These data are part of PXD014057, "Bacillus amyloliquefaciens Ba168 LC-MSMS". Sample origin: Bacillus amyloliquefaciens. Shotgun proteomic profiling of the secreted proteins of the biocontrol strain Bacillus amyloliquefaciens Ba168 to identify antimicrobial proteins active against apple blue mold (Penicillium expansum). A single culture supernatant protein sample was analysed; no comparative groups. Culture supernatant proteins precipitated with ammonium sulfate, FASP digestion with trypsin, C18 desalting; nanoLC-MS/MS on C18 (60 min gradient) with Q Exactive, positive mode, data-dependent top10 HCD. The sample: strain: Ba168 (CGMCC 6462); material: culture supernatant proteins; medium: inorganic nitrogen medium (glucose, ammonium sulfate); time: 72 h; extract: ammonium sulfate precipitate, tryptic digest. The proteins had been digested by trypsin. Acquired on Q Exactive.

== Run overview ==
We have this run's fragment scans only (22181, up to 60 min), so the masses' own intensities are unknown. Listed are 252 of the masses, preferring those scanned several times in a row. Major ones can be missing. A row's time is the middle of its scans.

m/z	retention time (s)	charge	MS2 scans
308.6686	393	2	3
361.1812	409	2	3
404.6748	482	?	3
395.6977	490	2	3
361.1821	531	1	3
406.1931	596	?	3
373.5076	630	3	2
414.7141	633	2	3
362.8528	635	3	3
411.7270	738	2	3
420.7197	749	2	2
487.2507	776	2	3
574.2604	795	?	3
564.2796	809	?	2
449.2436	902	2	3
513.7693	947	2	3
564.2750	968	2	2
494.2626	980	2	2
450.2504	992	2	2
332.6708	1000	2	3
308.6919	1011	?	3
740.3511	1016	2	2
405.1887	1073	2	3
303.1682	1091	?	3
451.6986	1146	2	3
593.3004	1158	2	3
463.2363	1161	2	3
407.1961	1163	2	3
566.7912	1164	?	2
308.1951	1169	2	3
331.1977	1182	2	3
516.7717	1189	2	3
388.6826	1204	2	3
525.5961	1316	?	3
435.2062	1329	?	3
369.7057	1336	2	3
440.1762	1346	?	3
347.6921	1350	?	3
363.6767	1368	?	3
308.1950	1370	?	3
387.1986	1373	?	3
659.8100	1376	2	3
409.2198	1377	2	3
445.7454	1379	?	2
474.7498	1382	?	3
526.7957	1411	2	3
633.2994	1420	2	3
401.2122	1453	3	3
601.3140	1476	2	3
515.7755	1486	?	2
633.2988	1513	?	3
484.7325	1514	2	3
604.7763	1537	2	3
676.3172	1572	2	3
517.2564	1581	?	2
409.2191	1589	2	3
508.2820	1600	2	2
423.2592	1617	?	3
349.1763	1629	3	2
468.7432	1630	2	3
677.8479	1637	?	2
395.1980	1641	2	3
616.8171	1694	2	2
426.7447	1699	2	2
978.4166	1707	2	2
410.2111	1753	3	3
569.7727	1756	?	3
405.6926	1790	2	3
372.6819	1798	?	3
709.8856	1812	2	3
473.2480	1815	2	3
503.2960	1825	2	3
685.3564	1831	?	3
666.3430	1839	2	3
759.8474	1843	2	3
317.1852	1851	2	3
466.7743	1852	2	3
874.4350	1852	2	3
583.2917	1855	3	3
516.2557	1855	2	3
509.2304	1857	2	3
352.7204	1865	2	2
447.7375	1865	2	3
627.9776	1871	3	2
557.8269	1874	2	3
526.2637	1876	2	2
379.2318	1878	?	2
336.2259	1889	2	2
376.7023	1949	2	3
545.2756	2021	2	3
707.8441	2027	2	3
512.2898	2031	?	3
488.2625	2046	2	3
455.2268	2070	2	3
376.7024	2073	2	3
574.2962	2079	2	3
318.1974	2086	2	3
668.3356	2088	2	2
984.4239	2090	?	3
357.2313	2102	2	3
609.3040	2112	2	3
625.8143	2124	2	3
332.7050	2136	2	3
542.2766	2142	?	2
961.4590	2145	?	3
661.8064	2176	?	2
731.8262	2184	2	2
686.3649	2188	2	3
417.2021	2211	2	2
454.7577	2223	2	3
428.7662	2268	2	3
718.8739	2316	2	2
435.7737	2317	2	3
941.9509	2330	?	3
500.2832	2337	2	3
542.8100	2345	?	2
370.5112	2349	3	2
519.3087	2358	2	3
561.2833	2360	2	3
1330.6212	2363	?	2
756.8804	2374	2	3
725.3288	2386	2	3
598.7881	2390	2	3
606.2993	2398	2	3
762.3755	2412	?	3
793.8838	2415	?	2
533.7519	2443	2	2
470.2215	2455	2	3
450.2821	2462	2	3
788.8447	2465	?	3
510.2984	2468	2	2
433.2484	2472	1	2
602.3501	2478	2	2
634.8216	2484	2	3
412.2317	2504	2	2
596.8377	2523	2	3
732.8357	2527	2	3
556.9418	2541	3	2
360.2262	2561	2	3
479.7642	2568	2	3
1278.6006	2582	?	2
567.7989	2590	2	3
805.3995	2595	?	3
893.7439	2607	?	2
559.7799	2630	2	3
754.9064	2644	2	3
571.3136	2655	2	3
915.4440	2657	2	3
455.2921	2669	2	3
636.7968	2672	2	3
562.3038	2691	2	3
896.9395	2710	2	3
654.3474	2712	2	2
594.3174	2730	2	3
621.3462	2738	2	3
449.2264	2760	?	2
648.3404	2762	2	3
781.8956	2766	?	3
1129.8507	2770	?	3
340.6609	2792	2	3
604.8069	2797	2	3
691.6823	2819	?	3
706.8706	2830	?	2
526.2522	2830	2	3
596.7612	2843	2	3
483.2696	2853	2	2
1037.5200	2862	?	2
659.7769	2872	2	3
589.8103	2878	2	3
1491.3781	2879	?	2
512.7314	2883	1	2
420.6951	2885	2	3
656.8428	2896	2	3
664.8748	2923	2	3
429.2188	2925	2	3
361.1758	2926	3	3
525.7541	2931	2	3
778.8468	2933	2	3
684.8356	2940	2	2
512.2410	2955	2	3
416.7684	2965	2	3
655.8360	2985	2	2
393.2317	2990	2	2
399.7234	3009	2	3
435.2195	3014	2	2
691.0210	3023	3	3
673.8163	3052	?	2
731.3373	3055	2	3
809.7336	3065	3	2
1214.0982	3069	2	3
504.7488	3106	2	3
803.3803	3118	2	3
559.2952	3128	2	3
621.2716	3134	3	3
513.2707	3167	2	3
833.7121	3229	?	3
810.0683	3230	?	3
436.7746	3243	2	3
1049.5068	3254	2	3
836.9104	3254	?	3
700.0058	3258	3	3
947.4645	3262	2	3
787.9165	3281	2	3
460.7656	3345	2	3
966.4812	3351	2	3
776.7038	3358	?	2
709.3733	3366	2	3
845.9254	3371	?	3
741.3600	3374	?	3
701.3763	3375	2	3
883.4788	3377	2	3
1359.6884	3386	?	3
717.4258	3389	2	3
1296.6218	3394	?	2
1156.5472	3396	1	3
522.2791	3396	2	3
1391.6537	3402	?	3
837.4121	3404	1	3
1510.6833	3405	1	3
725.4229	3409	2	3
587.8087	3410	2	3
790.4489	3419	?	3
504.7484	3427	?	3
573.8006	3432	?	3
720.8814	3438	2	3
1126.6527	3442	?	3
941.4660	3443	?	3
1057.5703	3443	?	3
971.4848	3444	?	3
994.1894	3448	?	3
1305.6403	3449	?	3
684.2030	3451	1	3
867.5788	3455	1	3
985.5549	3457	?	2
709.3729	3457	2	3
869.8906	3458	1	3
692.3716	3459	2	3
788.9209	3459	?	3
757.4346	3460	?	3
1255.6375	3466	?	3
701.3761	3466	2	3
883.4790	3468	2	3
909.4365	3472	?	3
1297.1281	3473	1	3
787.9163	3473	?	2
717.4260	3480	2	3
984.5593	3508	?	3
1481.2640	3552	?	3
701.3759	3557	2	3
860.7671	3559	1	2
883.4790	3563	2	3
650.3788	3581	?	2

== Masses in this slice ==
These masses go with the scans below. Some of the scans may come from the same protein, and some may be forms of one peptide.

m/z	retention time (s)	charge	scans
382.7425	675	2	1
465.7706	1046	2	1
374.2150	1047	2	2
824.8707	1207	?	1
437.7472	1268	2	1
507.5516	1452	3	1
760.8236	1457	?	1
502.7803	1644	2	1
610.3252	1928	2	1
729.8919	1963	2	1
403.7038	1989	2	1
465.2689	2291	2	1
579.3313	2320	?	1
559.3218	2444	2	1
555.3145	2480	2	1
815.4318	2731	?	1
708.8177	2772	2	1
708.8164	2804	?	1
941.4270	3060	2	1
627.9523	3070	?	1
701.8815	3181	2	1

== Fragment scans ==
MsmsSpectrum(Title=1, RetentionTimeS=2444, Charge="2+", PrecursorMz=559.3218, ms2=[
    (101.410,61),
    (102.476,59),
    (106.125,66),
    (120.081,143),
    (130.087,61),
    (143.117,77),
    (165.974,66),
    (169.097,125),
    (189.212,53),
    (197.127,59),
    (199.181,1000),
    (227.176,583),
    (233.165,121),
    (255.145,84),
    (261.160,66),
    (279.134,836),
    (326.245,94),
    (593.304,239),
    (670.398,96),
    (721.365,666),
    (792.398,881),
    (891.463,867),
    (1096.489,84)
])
Assignments:
mz,ion
593.304,y5
721.365,y7 +GA
792.398,y8 +A
891.463,y9 +V
227.176,b2 +LI
326.245,b3 +V
255.145,y2-17
199.181,a2
Match: LIVAGASAYPR
Match probability: 0.90
From: Serine hydroxymethyltransferase (glyA, A0AAP3YCY5)

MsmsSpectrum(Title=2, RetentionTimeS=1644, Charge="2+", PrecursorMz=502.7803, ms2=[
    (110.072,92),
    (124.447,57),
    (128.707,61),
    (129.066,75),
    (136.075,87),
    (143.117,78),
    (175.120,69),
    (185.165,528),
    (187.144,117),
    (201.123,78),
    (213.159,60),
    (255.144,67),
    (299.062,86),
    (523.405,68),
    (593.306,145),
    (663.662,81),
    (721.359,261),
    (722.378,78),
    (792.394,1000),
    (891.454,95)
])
Compared with scan 1, the neutral mass is about 113.08 Da lighter. Recurring here: that scan's y5, y7, y8 and y9. Moved by the same mass: that scan's b3 to 213.159 (b2 here).
Assignments:
mz,ion
175.120,y1 +R
593.306,y5
721.359,y7 +GA
792.394,y8 +A
891.454,y9 +V
213.159,b2 +IV
255.144,y2-17
185.165,a2
129.066,AG internal
136.075,imm Y
Match: IVAGASAYPR
Match probability: 0.99
From: Serine hydroxymethyltransferase (glyA, A0AAP3YCY5)

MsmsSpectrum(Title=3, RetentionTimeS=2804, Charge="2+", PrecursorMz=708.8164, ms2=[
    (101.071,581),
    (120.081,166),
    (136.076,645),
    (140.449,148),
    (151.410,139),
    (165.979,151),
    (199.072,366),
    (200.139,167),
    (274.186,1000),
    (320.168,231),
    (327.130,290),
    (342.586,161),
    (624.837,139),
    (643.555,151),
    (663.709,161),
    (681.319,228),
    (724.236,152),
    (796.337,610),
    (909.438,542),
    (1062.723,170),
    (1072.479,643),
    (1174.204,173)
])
Assignments:
mz,ion
274.186,y2 +VR
681.319,y5 +YED
796.337,y6 +D
909.438,y7 +I
1072.479,y8 +Y
199.072,b2-18
327.130,b3-18
101.071,imm Q
136.076,imm Y
Match: DTQYIDYEDVR
Match probability: 0.99
From: Serine hydroxymethyltransferase (glyA, A0AAP3YCY5)

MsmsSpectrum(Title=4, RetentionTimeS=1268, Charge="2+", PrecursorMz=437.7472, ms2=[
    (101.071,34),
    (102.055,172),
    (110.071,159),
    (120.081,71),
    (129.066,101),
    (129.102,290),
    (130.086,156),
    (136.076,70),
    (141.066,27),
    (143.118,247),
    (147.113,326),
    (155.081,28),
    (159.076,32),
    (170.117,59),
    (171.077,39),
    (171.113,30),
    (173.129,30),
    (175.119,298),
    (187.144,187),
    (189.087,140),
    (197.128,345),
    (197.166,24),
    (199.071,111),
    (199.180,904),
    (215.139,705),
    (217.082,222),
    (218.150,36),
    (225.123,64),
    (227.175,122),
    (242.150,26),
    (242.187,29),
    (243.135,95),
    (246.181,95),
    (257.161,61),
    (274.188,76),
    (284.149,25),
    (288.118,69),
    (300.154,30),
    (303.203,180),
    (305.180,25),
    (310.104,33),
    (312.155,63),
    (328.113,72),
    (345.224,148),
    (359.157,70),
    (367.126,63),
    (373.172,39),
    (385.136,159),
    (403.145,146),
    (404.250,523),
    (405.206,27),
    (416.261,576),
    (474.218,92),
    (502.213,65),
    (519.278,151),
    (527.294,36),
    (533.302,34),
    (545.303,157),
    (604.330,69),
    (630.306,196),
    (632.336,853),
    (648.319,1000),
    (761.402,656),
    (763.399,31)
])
Assignments:
mz,ion
147.113,y1 +K
246.181,y2 +V
303.203,y3 +G
404.250,y4 +T
519.278,y5 +D
648.319,y6 +E
761.402,y7 +I
227.175,b2 +II
129.102,y1-18
130.086,y1-17
630.306,y6-18
199.180,a2
373.172,DTGV internal
403.145,EDTG internal
102.055,imm E
Match: IIEDTGVK
Match probability: 0.99
From: Polyribonucleotide nucleotidyltransferase (pnp, A0AAP3YFB8)

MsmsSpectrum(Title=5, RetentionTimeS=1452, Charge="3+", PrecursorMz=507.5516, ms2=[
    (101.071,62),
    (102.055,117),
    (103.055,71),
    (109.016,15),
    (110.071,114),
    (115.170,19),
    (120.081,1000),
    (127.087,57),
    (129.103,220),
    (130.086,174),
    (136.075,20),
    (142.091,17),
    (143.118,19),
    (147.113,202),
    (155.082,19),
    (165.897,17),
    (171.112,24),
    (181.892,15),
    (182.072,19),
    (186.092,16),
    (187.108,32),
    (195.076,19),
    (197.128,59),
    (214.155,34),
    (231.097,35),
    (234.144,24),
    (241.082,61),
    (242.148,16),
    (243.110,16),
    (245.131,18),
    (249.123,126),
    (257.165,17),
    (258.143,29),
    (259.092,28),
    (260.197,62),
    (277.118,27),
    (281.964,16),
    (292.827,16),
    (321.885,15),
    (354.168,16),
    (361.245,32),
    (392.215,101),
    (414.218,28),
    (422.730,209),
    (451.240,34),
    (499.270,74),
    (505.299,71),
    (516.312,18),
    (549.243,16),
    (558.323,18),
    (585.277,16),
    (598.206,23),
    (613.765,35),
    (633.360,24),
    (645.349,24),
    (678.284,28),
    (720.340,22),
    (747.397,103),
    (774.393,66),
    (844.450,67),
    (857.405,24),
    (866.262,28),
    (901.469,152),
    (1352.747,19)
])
Assignments:
mz,ion
147.113,y1 +K
260.197,y2 +I
361.245,y3 +T
720.340,y6 +DED
857.405,y7 +H
277.118,b2 +FE
129.103,y1-18
130.086,y1-17
549.243,y9-18^2
613.765,y10-18^2
678.284,y11-18^2
249.123,a2
231.097,EE-28 internal
241.082,EE-18 internal
259.092,EE internal
102.055,imm E
110.071,imm H
120.081,imm F
Match: FEEEEHDEDTIK
Match probability: 0.99
From: Polyribonucleotide nucleotidyltransferase (pnp, A0AAP3YFB8)

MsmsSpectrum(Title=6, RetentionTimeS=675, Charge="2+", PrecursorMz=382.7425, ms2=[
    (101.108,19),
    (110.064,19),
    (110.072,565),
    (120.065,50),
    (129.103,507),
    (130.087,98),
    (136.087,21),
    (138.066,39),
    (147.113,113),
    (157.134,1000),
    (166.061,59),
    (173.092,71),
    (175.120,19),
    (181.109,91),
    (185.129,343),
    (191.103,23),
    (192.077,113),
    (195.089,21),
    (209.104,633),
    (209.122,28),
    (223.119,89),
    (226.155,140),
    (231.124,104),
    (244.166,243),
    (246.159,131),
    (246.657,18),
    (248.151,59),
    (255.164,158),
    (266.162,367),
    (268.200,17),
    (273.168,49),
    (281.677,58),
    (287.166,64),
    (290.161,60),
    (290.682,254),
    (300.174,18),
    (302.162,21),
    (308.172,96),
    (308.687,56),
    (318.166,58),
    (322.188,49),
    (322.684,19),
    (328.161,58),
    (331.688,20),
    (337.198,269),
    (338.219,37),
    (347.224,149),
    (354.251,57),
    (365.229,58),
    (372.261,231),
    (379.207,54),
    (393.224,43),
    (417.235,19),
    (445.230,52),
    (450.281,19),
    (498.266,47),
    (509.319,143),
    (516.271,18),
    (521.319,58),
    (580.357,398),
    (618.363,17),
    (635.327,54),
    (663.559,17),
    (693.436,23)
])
Assignments:
mz,ion
147.113,y1 +K
244.166,y2 +P
372.261,y3 +K
509.319,y4 +H
255.164,y4^2
580.357,y5 +A
290.682,y5^2
693.436,y6 +L
347.224,y6^2
185.129,b2 +AL
393.224,b4 +AH
521.319,b5 +K
129.103,y1-18
130.087,y1-17
226.155,y2-18
354.251,y3-18
157.134,a2
365.229,a4
181.109,AH-28 internal
209.104,AH internal
266.162,HK internal
322.188,LAH internal
337.198,AHK internal
450.281,LAHK internal
101.108,imm K
110.072,imm H
Match: ALAHKPK
Match probability: 0.99
From: Serine hydroxymethyltransferase (glyA, A0AAP3YCY5)

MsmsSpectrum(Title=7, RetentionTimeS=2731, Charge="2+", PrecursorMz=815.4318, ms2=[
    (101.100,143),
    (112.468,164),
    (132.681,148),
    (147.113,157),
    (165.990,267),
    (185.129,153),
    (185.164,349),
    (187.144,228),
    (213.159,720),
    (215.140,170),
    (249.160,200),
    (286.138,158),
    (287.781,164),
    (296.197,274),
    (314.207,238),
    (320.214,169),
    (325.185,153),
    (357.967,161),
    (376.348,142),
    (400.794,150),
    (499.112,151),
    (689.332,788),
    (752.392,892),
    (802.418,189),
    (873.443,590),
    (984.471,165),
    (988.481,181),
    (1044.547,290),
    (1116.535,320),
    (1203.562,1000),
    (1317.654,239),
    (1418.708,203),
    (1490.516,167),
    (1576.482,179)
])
Assignments:
mz,ion
689.332,y6
802.418,y7 +L
873.443,y8 +A
1116.535,y10 +DQ
1203.562,y11 +S
213.159,b2 +IV
314.207,b3 +T
984.471,y9-17
296.197,b3-18
185.164,a2
185.129,AL internal
187.144,TL-28 internal
215.140,TL internal
Match: IVTLSDQALSNANQR
Match probability: 0.99
From: Cell-wall binding lipoprotein (BKP66_02225, A0AAP7TD85)

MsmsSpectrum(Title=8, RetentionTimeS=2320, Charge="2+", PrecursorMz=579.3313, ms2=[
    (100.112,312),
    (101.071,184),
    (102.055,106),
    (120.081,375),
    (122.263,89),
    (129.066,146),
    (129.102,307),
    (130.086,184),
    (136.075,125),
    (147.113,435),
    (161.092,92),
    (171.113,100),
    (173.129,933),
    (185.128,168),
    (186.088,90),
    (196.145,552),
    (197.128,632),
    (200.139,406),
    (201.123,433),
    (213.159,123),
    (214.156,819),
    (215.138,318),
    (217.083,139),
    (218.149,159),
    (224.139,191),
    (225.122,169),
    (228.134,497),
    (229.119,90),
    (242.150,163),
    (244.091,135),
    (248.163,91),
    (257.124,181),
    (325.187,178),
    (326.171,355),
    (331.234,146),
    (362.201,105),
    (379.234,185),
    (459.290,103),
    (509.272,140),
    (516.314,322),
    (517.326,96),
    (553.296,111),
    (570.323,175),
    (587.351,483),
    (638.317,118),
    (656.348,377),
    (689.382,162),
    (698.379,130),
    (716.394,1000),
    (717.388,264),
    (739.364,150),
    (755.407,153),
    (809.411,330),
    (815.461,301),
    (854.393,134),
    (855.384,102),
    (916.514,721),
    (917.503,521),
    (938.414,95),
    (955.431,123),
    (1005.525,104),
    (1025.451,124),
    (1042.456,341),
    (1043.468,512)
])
Assignments:
mz,ion
147.113,y1 +K
218.149,y2 +A
331.234,y3 +L
459.290,y4 +Q
516.314,y5 +G
587.351,y6 +A
716.394,y7 +E
815.461,y8 +V
916.514,y9 +T
242.150,b2 +QL
129.102,y1-18
130.086,y1-17
200.139,y2-18
201.123,y2-17
698.379,y7-18
224.139,b2-18
225.122,b2-17
325.187,b3-18
326.171,b3-17
553.296,b5-18
809.411,b8-18
101.071,a1
214.156,a2
570.323,p-18^2
129.066,AG internal
185.128,LA internal
186.088,GQ internal
197.128,LT-18 internal
215.138,LT internal
229.119,VE internal
257.124,AGQ internal
102.055,imm E
Match: QLTVEAGQLAK
Match probability: 0.99
From: Polyribonucleotide nucleotidyltransferase (pnp, A0AAP3YFB8)

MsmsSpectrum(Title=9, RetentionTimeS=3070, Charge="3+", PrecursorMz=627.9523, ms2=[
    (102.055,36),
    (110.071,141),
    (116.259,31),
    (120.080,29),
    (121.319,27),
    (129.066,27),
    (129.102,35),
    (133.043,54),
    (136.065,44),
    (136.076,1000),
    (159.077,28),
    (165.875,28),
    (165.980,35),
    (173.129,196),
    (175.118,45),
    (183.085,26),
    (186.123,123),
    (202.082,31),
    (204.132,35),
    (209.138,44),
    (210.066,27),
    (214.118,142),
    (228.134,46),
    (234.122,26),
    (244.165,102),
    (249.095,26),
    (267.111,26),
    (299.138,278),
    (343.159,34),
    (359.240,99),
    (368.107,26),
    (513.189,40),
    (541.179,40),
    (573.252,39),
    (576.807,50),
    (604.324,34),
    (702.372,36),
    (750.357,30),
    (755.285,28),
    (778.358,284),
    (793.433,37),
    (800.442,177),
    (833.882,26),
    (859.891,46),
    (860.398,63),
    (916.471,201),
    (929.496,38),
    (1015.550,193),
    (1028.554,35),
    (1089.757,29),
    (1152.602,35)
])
Assignments:
mz,ion
175.118,y1 +R
359.240,y3 +IA
702.372,y6 +VED
916.471,y8 +DV
1015.550,y9 +V
1152.602,y10 +H
576.807,y10^2
778.358,y14^2
859.891,y15^2 +Y
299.138,a2
249.095,EH-18 internal
267.111,EH internal
102.055,imm E
110.071,imm H
133.043,imm C(cam)
136.076,imm Y
860.398,y15^2 M+1
Match: YYGGC[+57.0215]EHVDVVEDIAR
Match probability: 0.99
From: Serine hydroxymethyltransferase (glyA, A0AAP3YCY5)

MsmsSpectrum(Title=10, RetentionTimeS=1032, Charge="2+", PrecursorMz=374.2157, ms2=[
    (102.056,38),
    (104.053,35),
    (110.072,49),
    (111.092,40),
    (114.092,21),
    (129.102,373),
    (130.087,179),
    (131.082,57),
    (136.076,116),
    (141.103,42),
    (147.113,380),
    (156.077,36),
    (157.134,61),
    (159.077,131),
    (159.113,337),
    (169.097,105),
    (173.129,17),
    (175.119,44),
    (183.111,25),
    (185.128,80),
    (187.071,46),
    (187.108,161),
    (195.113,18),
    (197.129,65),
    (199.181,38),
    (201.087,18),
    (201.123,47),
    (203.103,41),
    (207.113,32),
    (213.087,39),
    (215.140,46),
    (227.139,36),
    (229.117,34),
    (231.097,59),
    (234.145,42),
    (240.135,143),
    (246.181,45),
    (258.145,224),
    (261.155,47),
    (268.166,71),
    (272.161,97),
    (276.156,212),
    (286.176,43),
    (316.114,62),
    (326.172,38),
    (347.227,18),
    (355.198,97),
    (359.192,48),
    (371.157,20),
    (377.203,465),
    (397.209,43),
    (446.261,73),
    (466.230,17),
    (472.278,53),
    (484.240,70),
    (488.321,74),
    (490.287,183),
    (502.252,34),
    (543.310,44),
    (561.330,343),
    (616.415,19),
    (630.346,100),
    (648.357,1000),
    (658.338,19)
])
Assignments:
mz,ion
147.113,y1 +K
276.156,y2 +E
377.203,y3 +T
490.287,y4 +L
561.330,y5 +A
648.357,y6 +S
187.108,b2 +VS
258.145,b3 +A
472.278,b5 +LT
129.102,y1-18
130.087,y1-17
359.192,y3-18
543.310,y5-18
272.161,y5-18^2
630.346,y6-18
169.097,b2-18
240.135,b3-18
159.113,a2
131.082,SA-28 internal
157.134,AL-28 internal
159.077,SA internal
185.128,AL internal
197.129,LT-18 internal
203.103,TE-28 internal
213.087,TE-18 internal
215.140,LT internal
231.097,TE internal
268.166,ALT-18 internal
286.176,ALT internal
102.056,imm E
Match: VSALTEK
Match probability: 0.99
From: Serine hydroxymethyltransferase (glyA, A0AAP3YCY5)

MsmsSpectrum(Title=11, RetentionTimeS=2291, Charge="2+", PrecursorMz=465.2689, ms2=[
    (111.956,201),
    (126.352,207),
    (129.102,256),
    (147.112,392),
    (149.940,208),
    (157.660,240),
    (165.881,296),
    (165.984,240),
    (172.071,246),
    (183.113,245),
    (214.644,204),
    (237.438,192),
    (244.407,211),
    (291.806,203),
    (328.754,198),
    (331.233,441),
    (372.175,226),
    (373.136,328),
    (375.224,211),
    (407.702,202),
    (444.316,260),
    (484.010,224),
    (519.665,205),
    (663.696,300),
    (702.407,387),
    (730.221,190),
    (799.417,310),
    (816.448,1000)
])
Assignments:
mz,ion
147.112,y1 +K
331.233,y3 +AL
444.316,y4 +L
702.407,y6 +EE
816.448,y7 +N
129.102,y1-18
799.417,y7-17
372.175,EEL internal
373.136,NEE internal
Match: INEELALK
Match probability: 0.98
From: Small ribosomal subunit protein bS16 (rpsP, A0A0D7XVD8)

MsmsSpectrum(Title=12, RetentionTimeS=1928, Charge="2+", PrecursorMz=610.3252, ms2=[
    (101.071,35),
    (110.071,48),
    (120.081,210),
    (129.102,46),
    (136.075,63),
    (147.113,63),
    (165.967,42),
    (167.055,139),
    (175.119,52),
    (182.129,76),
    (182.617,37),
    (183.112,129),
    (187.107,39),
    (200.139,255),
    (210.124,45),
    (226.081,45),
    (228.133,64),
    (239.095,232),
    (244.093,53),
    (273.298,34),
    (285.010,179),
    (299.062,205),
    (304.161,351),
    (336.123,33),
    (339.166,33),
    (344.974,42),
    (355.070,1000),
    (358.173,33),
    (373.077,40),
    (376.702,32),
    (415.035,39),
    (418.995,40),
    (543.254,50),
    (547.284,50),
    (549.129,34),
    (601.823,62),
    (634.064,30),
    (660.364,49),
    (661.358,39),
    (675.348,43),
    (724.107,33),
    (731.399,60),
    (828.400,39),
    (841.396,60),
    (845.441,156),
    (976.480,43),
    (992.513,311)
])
Assignments:
mz,ion
175.119,y1 +R
304.161,y2 +E
547.284,y4 +KD
660.364,y5 +I
731.399,y6 +A
845.441,y7 +N
992.513,y8 +F
228.133,b2 +QV
210.124,b2-18
358.173,b3-17
543.254,b5-17
101.071,a1
200.139,a2
120.081,imm F
Match: QVFNAIKDER
Match probability: 0.99
From: Serine hydroxymethyltransferase (glyA, A0AAP3YCY5)

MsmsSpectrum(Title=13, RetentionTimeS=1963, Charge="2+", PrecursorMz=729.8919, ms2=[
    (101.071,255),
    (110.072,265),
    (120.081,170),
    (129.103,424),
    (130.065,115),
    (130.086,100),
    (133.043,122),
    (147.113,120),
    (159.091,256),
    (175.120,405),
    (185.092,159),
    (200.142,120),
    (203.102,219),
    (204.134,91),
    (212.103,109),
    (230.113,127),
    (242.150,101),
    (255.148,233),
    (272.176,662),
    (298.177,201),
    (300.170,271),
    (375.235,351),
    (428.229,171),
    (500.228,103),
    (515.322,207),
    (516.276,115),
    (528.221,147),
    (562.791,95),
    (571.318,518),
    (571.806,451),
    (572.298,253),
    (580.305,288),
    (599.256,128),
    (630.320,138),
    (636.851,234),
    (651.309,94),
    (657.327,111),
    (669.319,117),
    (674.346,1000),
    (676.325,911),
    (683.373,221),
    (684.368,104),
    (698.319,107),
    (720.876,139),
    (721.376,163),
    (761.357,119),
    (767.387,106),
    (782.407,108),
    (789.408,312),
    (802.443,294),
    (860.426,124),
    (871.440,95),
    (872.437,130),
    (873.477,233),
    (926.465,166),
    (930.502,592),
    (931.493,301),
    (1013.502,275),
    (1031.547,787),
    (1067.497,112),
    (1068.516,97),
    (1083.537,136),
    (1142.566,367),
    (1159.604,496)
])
Assignments:
mz,ion
175.120,y1 +R
375.235,y3 +TV
674.346,y6 +PSD
802.443,y7 +K
873.477,y8 +A
930.502,y9 +G
1031.547,y10 +T
516.276,y10^2
1159.604,y11 +Q
580.305,y11^2
636.851,y12^2 +L
300.170,b2 +WL
428.229,b3 +Q
657.327,b6 +TGA
1142.566,y11-17
272.176,a2
720.876,p-18^2
721.376,p-17^2
185.092,PS internal
212.103,QT-18 internal
230.113,QT internal
242.150,LQ internal
101.071,imm Q
159.091,imm W
Match: WLQTGAKPSDTVR
Match probability: 0.99
From: Small ribosomal subunit protein bS16 (rpsP, A0A0D7XVD8)
Probable second peptide in the scan: TTIESHLPTTSDR (2+), giving b2 203.102, b6 669.319, y6 676.325, b7 782.407, y7 789.408, y8 926.465, y9 1013.502

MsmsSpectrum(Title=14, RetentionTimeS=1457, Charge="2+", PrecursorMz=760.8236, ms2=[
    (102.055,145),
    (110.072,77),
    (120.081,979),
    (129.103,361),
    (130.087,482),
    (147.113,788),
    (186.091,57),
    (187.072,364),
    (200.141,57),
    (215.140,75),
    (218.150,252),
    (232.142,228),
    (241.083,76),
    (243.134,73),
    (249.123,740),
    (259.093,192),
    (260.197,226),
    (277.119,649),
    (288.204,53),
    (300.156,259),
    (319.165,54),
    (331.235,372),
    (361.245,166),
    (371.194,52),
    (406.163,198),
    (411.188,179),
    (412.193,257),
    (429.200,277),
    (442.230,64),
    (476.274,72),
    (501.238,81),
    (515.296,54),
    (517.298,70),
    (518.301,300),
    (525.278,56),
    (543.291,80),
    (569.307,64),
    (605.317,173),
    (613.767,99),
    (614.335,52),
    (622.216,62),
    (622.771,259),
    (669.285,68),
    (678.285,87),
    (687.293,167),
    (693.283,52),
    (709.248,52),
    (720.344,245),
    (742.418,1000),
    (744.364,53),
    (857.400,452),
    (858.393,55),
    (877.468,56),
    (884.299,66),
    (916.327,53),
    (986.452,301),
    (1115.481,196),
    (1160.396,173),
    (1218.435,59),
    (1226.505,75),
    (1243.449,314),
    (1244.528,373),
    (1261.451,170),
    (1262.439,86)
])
Same neutral mass as scan 5, in a different charge state and at about the same time. The peaks in common include scan 5's b2, y1, y2, y3, y6 and y7.
Assignments:
mz,ion
147.113,y1 +K
260.197,y2 +I
361.245,y3 +T
476.274,y4 +D
605.317,y5 +E
720.344,y6 +D
857.400,y7 +H
429.200,y7^2
986.452,y8 +E
1115.481,y9 +E
1244.528,y10 +E
622.771,y10^2
687.293,y11^2 +E
277.119,b2 +FE
406.163,b3 +E
916.327,b7
1160.396,b9 +ED
1261.451,b10 +T
129.103,y1-18
130.087,y1-17
1226.505,y10-18
613.767,y10-18^2
678.285,y11-18^2
1243.449,b10-18
622.216,b10-18^2
249.123,a2
215.140,TI internal
241.083,EE-18 internal
259.093,EE internal
102.055,imm E
110.072,imm H
120.081,imm F
Match: FEEEEHDEDTIK
Match probability: 0.99
From: Polyribonucleotide nucleotidyltransferase (pnp, A0AAP3YFB8)

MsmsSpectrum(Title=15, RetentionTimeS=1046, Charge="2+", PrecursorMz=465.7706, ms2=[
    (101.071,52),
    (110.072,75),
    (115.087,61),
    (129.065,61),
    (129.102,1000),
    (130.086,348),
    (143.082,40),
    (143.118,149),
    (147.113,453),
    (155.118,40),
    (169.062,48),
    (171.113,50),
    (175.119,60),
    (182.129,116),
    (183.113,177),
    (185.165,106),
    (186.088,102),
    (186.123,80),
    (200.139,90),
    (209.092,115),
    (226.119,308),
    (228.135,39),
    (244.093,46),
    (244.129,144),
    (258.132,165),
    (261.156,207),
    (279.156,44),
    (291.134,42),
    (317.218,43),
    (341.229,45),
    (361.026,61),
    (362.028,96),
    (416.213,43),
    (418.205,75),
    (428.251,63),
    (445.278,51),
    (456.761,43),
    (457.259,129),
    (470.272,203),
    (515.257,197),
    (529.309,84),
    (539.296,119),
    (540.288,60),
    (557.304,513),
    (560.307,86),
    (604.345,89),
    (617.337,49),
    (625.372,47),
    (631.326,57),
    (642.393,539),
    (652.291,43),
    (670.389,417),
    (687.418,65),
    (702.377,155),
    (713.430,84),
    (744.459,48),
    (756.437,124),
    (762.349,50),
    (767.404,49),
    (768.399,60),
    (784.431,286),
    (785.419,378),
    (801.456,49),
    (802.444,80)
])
Assignments:
mz,ion
147.113,y1 +K
261.156,y2 +N
341.229,b3 +RLA
470.272,b4 +E
557.304,b5 +S
279.156,b5^2
670.389,b6 +L
784.431,b7 +N
129.102,y1-18
130.086,y1-17
244.129,y2-17
539.296,b5-18
767.404,b7-17
529.309,a5
642.393,a6
756.437,a7
457.259,p-17^2
Match: RLAESLNK
Match probability: 0.99
From: Serine hydroxymethyltransferase (glyA, A0AAP3YCY5)

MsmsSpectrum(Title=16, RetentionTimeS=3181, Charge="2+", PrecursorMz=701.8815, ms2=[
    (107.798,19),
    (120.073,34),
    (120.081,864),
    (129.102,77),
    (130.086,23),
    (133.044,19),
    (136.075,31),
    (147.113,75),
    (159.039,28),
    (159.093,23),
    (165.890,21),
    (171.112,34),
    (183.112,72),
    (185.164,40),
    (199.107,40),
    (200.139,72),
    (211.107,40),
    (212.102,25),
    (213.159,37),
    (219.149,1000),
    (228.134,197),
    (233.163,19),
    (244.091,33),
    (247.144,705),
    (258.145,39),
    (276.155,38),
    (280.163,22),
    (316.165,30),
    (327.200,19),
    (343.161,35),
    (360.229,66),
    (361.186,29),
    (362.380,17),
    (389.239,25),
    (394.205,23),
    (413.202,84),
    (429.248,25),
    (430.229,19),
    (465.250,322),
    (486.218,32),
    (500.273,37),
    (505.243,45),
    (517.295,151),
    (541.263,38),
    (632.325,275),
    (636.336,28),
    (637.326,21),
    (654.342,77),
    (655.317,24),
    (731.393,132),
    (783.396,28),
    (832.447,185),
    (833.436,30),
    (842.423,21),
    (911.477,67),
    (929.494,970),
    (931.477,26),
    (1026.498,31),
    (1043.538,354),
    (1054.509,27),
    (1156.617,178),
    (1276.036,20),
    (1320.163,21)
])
Assignments:
mz,ion
147.113,y1 +K
276.155,y2 +E
389.239,y3 +L
517.295,y4 +Q
632.325,y5 +D
731.393,y6 +V
832.447,y7 +T
929.494,y8 +P
465.250,y8^2
1043.538,y9 +N
1156.617,y10 +I
247.144,b2 +FV
360.229,b3 +I
129.102,y1-18
130.086,y1-17
258.145,y2-18
500.273,y4-17
911.477,y8-18
219.149,a2
171.112,PT-28 internal
185.164,VI-28 internal
199.107,PT internal
200.139,IN-28 internal
212.102,NP internal
213.159,VI internal
228.134,IN internal
244.091,DQ internal
327.200,VIN internal
343.161,VDQ internal
413.202,PTVD internal
486.218,DQLE internal
541.263,PTVDQ internal
654.342,PTVDQL internal
120.081,imm F
Match: FVINPTVDQLEK
Match probability: 0.99
From: Polyribonucleotide nucleotidyltransferase (pnp, A0AAP3YFB8)

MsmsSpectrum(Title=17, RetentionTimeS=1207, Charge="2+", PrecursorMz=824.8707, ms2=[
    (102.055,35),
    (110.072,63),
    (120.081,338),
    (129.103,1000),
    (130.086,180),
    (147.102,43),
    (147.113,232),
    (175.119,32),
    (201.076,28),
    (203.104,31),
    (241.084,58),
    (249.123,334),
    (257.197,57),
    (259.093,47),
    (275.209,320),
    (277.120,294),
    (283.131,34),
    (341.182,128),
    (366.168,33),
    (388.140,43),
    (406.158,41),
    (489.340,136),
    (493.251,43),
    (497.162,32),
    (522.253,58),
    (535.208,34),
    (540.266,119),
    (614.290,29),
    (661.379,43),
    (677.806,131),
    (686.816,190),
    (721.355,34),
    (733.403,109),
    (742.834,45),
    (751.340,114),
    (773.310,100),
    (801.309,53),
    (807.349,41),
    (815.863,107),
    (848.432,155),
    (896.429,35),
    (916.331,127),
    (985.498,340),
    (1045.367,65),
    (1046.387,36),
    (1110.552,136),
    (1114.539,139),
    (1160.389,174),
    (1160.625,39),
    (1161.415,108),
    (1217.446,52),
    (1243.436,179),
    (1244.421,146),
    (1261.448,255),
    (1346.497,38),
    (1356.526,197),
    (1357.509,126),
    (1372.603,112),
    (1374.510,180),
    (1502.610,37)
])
Relative to scan 5, this peptide measures about 128.09 Da heavier. Shared peaks include scan 5's b2 and y1. Moved by the same mass: that scan's y3 to 489.340 (y4 here), y6 to 848.432 (y7 here), y7 to 985.498 (y8 here).
Assignments:
mz,ion
147.113,y1 +K
275.209,y2 +K
489.340,y4 +TI
733.403,y6 +ED
848.432,y7 +D
985.498,y8 +H
493.251,y8^2
1114.539,y9 +E
1372.603,y11 +EE
686.816,y11^2
751.340,y12^2 +E
277.120,b2 +FE
406.158,b3 +E
535.208,b4 +E
801.309,b6 +EH
916.331,b7 +D
1045.367,b8 +E
1160.389,b9 +D
1261.448,b10 +T
1374.510,b11 +I
1502.610,b12 +K
129.103,y1-18
130.086,y1-17
257.197,y2-18
677.806,y11-18^2
742.834,y12-17^2
1243.436,b10-18
1356.526,b11-18
249.123,a2
773.310,a6
815.863,p-18^2
241.084,EE-18 internal
259.093,EE internal
497.162,HDED internal
102.055,imm E
110.072,imm H
120.081,imm F
Match: FEEEEHDEDTIKK
Match probability: 0.99
From: Polyribonucleotide nucleotidyltransferase (pnp, A0AAP3YFB8)

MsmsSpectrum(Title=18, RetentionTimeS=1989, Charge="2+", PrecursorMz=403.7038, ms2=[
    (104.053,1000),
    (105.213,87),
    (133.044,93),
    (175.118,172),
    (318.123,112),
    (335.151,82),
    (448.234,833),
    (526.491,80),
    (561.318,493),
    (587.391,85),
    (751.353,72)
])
Assignments:
mz,ion
175.118,y1 +R
335.151,y2 +C[+57.0215]
448.234,y3 +L
561.318,y4 +I
318.123,y2-17
104.053,imm M
133.044,imm C(cam)
Match: GGMILC[+57.0215]R
Match probability: 0.99
From: Serine hydroxymethyltransferase (glyA, A0AAP3YCY5)

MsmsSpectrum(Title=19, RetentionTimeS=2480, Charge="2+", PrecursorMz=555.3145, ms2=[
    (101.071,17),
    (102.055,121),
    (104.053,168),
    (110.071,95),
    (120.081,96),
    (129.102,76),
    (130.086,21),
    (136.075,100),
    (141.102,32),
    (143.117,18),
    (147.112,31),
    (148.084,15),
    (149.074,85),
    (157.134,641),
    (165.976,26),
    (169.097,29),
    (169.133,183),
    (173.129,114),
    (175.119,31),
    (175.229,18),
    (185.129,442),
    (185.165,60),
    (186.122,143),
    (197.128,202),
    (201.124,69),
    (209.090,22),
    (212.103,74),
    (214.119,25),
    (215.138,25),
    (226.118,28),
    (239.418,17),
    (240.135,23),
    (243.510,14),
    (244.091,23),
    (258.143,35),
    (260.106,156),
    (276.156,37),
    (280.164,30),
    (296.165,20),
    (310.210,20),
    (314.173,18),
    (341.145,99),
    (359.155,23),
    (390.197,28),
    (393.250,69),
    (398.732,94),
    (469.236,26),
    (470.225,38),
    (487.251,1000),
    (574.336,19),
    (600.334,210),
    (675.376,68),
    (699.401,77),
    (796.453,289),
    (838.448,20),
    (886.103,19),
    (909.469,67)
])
Assignments:
mz,ion
147.112,y1 +K
276.156,y2 +E
390.197,y3 +N
487.251,y4 +P
600.334,y5 +I
699.401,y6 +V
796.453,y7 +P
398.732,y7^2
185.129,b2 +AL
314.173,b3 +E
129.102,y1-18
130.086,y1-17
258.143,y2-18
469.236,y4-18
470.225,y4-17
157.134,a2
169.133,PV-28 internal
197.128,PV internal
212.103,PN internal
244.091,NE internal
310.210,PVI internal
341.145,PNE internal
102.055,imm E
Match: ALEPVIPNEK
Match probability: 0.99
From: Polyribonucleotide nucleotidyltransferase (pnp, A0AAP3YFB8)

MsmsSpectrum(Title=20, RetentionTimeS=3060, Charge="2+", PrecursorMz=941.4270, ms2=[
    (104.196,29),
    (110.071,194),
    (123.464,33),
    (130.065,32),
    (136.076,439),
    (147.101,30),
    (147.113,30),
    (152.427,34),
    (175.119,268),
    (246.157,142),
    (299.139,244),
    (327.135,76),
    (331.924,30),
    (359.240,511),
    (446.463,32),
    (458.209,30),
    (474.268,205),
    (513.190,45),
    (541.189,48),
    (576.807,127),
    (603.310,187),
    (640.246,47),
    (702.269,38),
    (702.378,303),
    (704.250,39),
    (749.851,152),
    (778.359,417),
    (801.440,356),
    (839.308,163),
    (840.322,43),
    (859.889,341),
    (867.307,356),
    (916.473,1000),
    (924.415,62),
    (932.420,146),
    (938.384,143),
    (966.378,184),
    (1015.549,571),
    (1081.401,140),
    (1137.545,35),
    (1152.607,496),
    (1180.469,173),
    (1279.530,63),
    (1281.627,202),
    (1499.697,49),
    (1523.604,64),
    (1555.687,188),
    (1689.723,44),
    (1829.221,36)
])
The same neutral mass as scan 9, in a different charge state and at about the same time. The peaks in common include scan 9's y3, y6, y8, y9, y10, y10^2, y14^2 and y15^2.
Assignments:
mz,ion
175.119,y1 +R
246.157,y2 +A
359.240,y3 +I
474.268,y4 +D
603.310,y5 +E
702.378,y6 +V
801.440,y7 +V
916.473,y8 +D
1015.549,y9 +V
1152.607,y10 +H
576.807,y10^2
1281.627,y11 +E
749.851,y13^2 +GC[+57.0215]
778.359,y14^2 +G
859.889,y15^2 +Y
327.135,b2 +YY
867.307,b7
966.378,b8 +V
1081.401,b9 +D
1180.469,b10 +V
1279.530,b11 +V
1523.604,b13 +ED
1689.723,b15-18
299.139,a2
839.308,a7
938.384,a8
932.420,p-18^2
110.071,imm H
136.076,imm Y
Match: YYGGC[+57.0215]EHVDVVEDIAR
Match probability: 0.99
From: Serine hydroxymethyltransferase (glyA, A0AAP3YCY5)

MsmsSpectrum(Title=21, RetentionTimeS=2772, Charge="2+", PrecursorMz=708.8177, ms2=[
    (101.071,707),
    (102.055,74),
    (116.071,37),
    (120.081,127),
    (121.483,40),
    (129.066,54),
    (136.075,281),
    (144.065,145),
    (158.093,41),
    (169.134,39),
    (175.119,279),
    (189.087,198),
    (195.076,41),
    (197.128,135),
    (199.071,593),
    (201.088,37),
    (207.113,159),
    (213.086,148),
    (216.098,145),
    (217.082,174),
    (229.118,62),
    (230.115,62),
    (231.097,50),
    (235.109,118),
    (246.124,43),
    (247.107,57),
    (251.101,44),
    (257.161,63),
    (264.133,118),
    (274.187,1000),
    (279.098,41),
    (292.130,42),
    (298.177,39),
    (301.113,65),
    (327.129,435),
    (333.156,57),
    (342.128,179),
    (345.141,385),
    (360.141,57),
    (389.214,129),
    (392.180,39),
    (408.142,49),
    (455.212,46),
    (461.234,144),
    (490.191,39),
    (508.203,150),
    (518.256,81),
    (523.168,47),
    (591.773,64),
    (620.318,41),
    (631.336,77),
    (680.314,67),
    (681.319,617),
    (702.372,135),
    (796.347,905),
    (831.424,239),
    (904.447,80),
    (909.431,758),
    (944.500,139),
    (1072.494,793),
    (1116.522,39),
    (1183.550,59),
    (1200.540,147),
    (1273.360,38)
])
Same precursor as scan 3. Shared peaks include scan 3's y2, y5, y6, y7 and y8.
Assignments:
mz,ion
175.119,y1 +R
274.187,y2 +V
389.214,y3 +D
518.256,y4 +E
681.319,y5 +Y
796.347,y6 +D
909.431,y7 +I
1072.494,y8 +Y
217.082,b2 +DT
345.141,b3 +Q
508.203,b4 +Y
158.093,y1-17
257.161,y2-17
591.773,y9-18^2
199.071,b2-18
327.129,b3-18
490.191,b4-18
189.087,a2
229.118,ID internal
230.115,TQ internal
251.101,DY-28 internal
264.133,QY-28 internal
279.098,DY internal
292.130,QY internal
392.180,YID internal
408.142,DYE internal
523.168,DYED internal
101.071,imm Q
102.055,imm E
136.075,imm Y
Match: DTQYIDYEDVR
Match probability: 0.99
From: Serine hydroxymethyltransferase (glyA, A0AAP3YCY5)

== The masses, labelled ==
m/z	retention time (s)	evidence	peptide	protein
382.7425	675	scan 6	ALAHKPK	glyA
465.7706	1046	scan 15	RLAESLNK	glyA
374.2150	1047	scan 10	VSALTEK	glyA
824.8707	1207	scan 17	FEEEEHDEDTIKK	pnp
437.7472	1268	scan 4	IIEDTGVK	pnp
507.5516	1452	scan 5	FEEEEHDEDTIK	pnp
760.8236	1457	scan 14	FEEEEHDEDTIK	pnp
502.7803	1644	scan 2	IVAGASAYPR	glyA
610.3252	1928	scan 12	QVFNAIKDER	glyA
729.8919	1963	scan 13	WLQTGAKPSDTVR	rpsP
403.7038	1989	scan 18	GGMILC[+57.0215]R	glyA
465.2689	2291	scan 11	INEELALK	rpsP
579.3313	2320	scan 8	QLTVEAGQLAK	pnp
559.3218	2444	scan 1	LIVAGASAYPR	glyA
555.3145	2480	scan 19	ALEPVIPNEK	pnp
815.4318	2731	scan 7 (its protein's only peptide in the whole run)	IVTLSDQALSNANQR	Cell-wall binding lipoprotein (A0AAP7TD85) (rests on one peptide)
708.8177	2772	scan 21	DTQYIDYEDVR	glyA
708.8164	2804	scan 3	DTQYIDYEDVR	glyA
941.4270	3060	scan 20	YYGGC[+57.0215]EHVDVVEDIAR	glyA
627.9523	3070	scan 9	YYGGC[+57.0215]EHVDVVEDIAR	glyA
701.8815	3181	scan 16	FVINPTVDQLEK	pnp

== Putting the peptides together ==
- Scans 1, 2, 3, 6, 9, 10, 12, 15, 18, 20 and 21: 9 peptides of Serine hydroxymethyltransferase (glyA, A0AAP3YCY5). These scans cover residues 10-19, 60-75, 146-156, 159-176, 233-239, 291-298 and 400-406 of its 415 residues.
- Scans 4, 5, 8, 14, 16, 17 and 19: 6 peptides of Polyribonucleotide nucleotidyltransferase (pnp, A0AAP3YFB8). These scans cover residues 16-26, 161-172, 281-293, 411-420 and 580-587 of its 707 residues.
- Scans 11 and 13: 2 peptides of Small ribosomal subunit protein bS16 (rpsP, A0A0D7XVD8). These scans cover residues 51-71 of its 90 residues.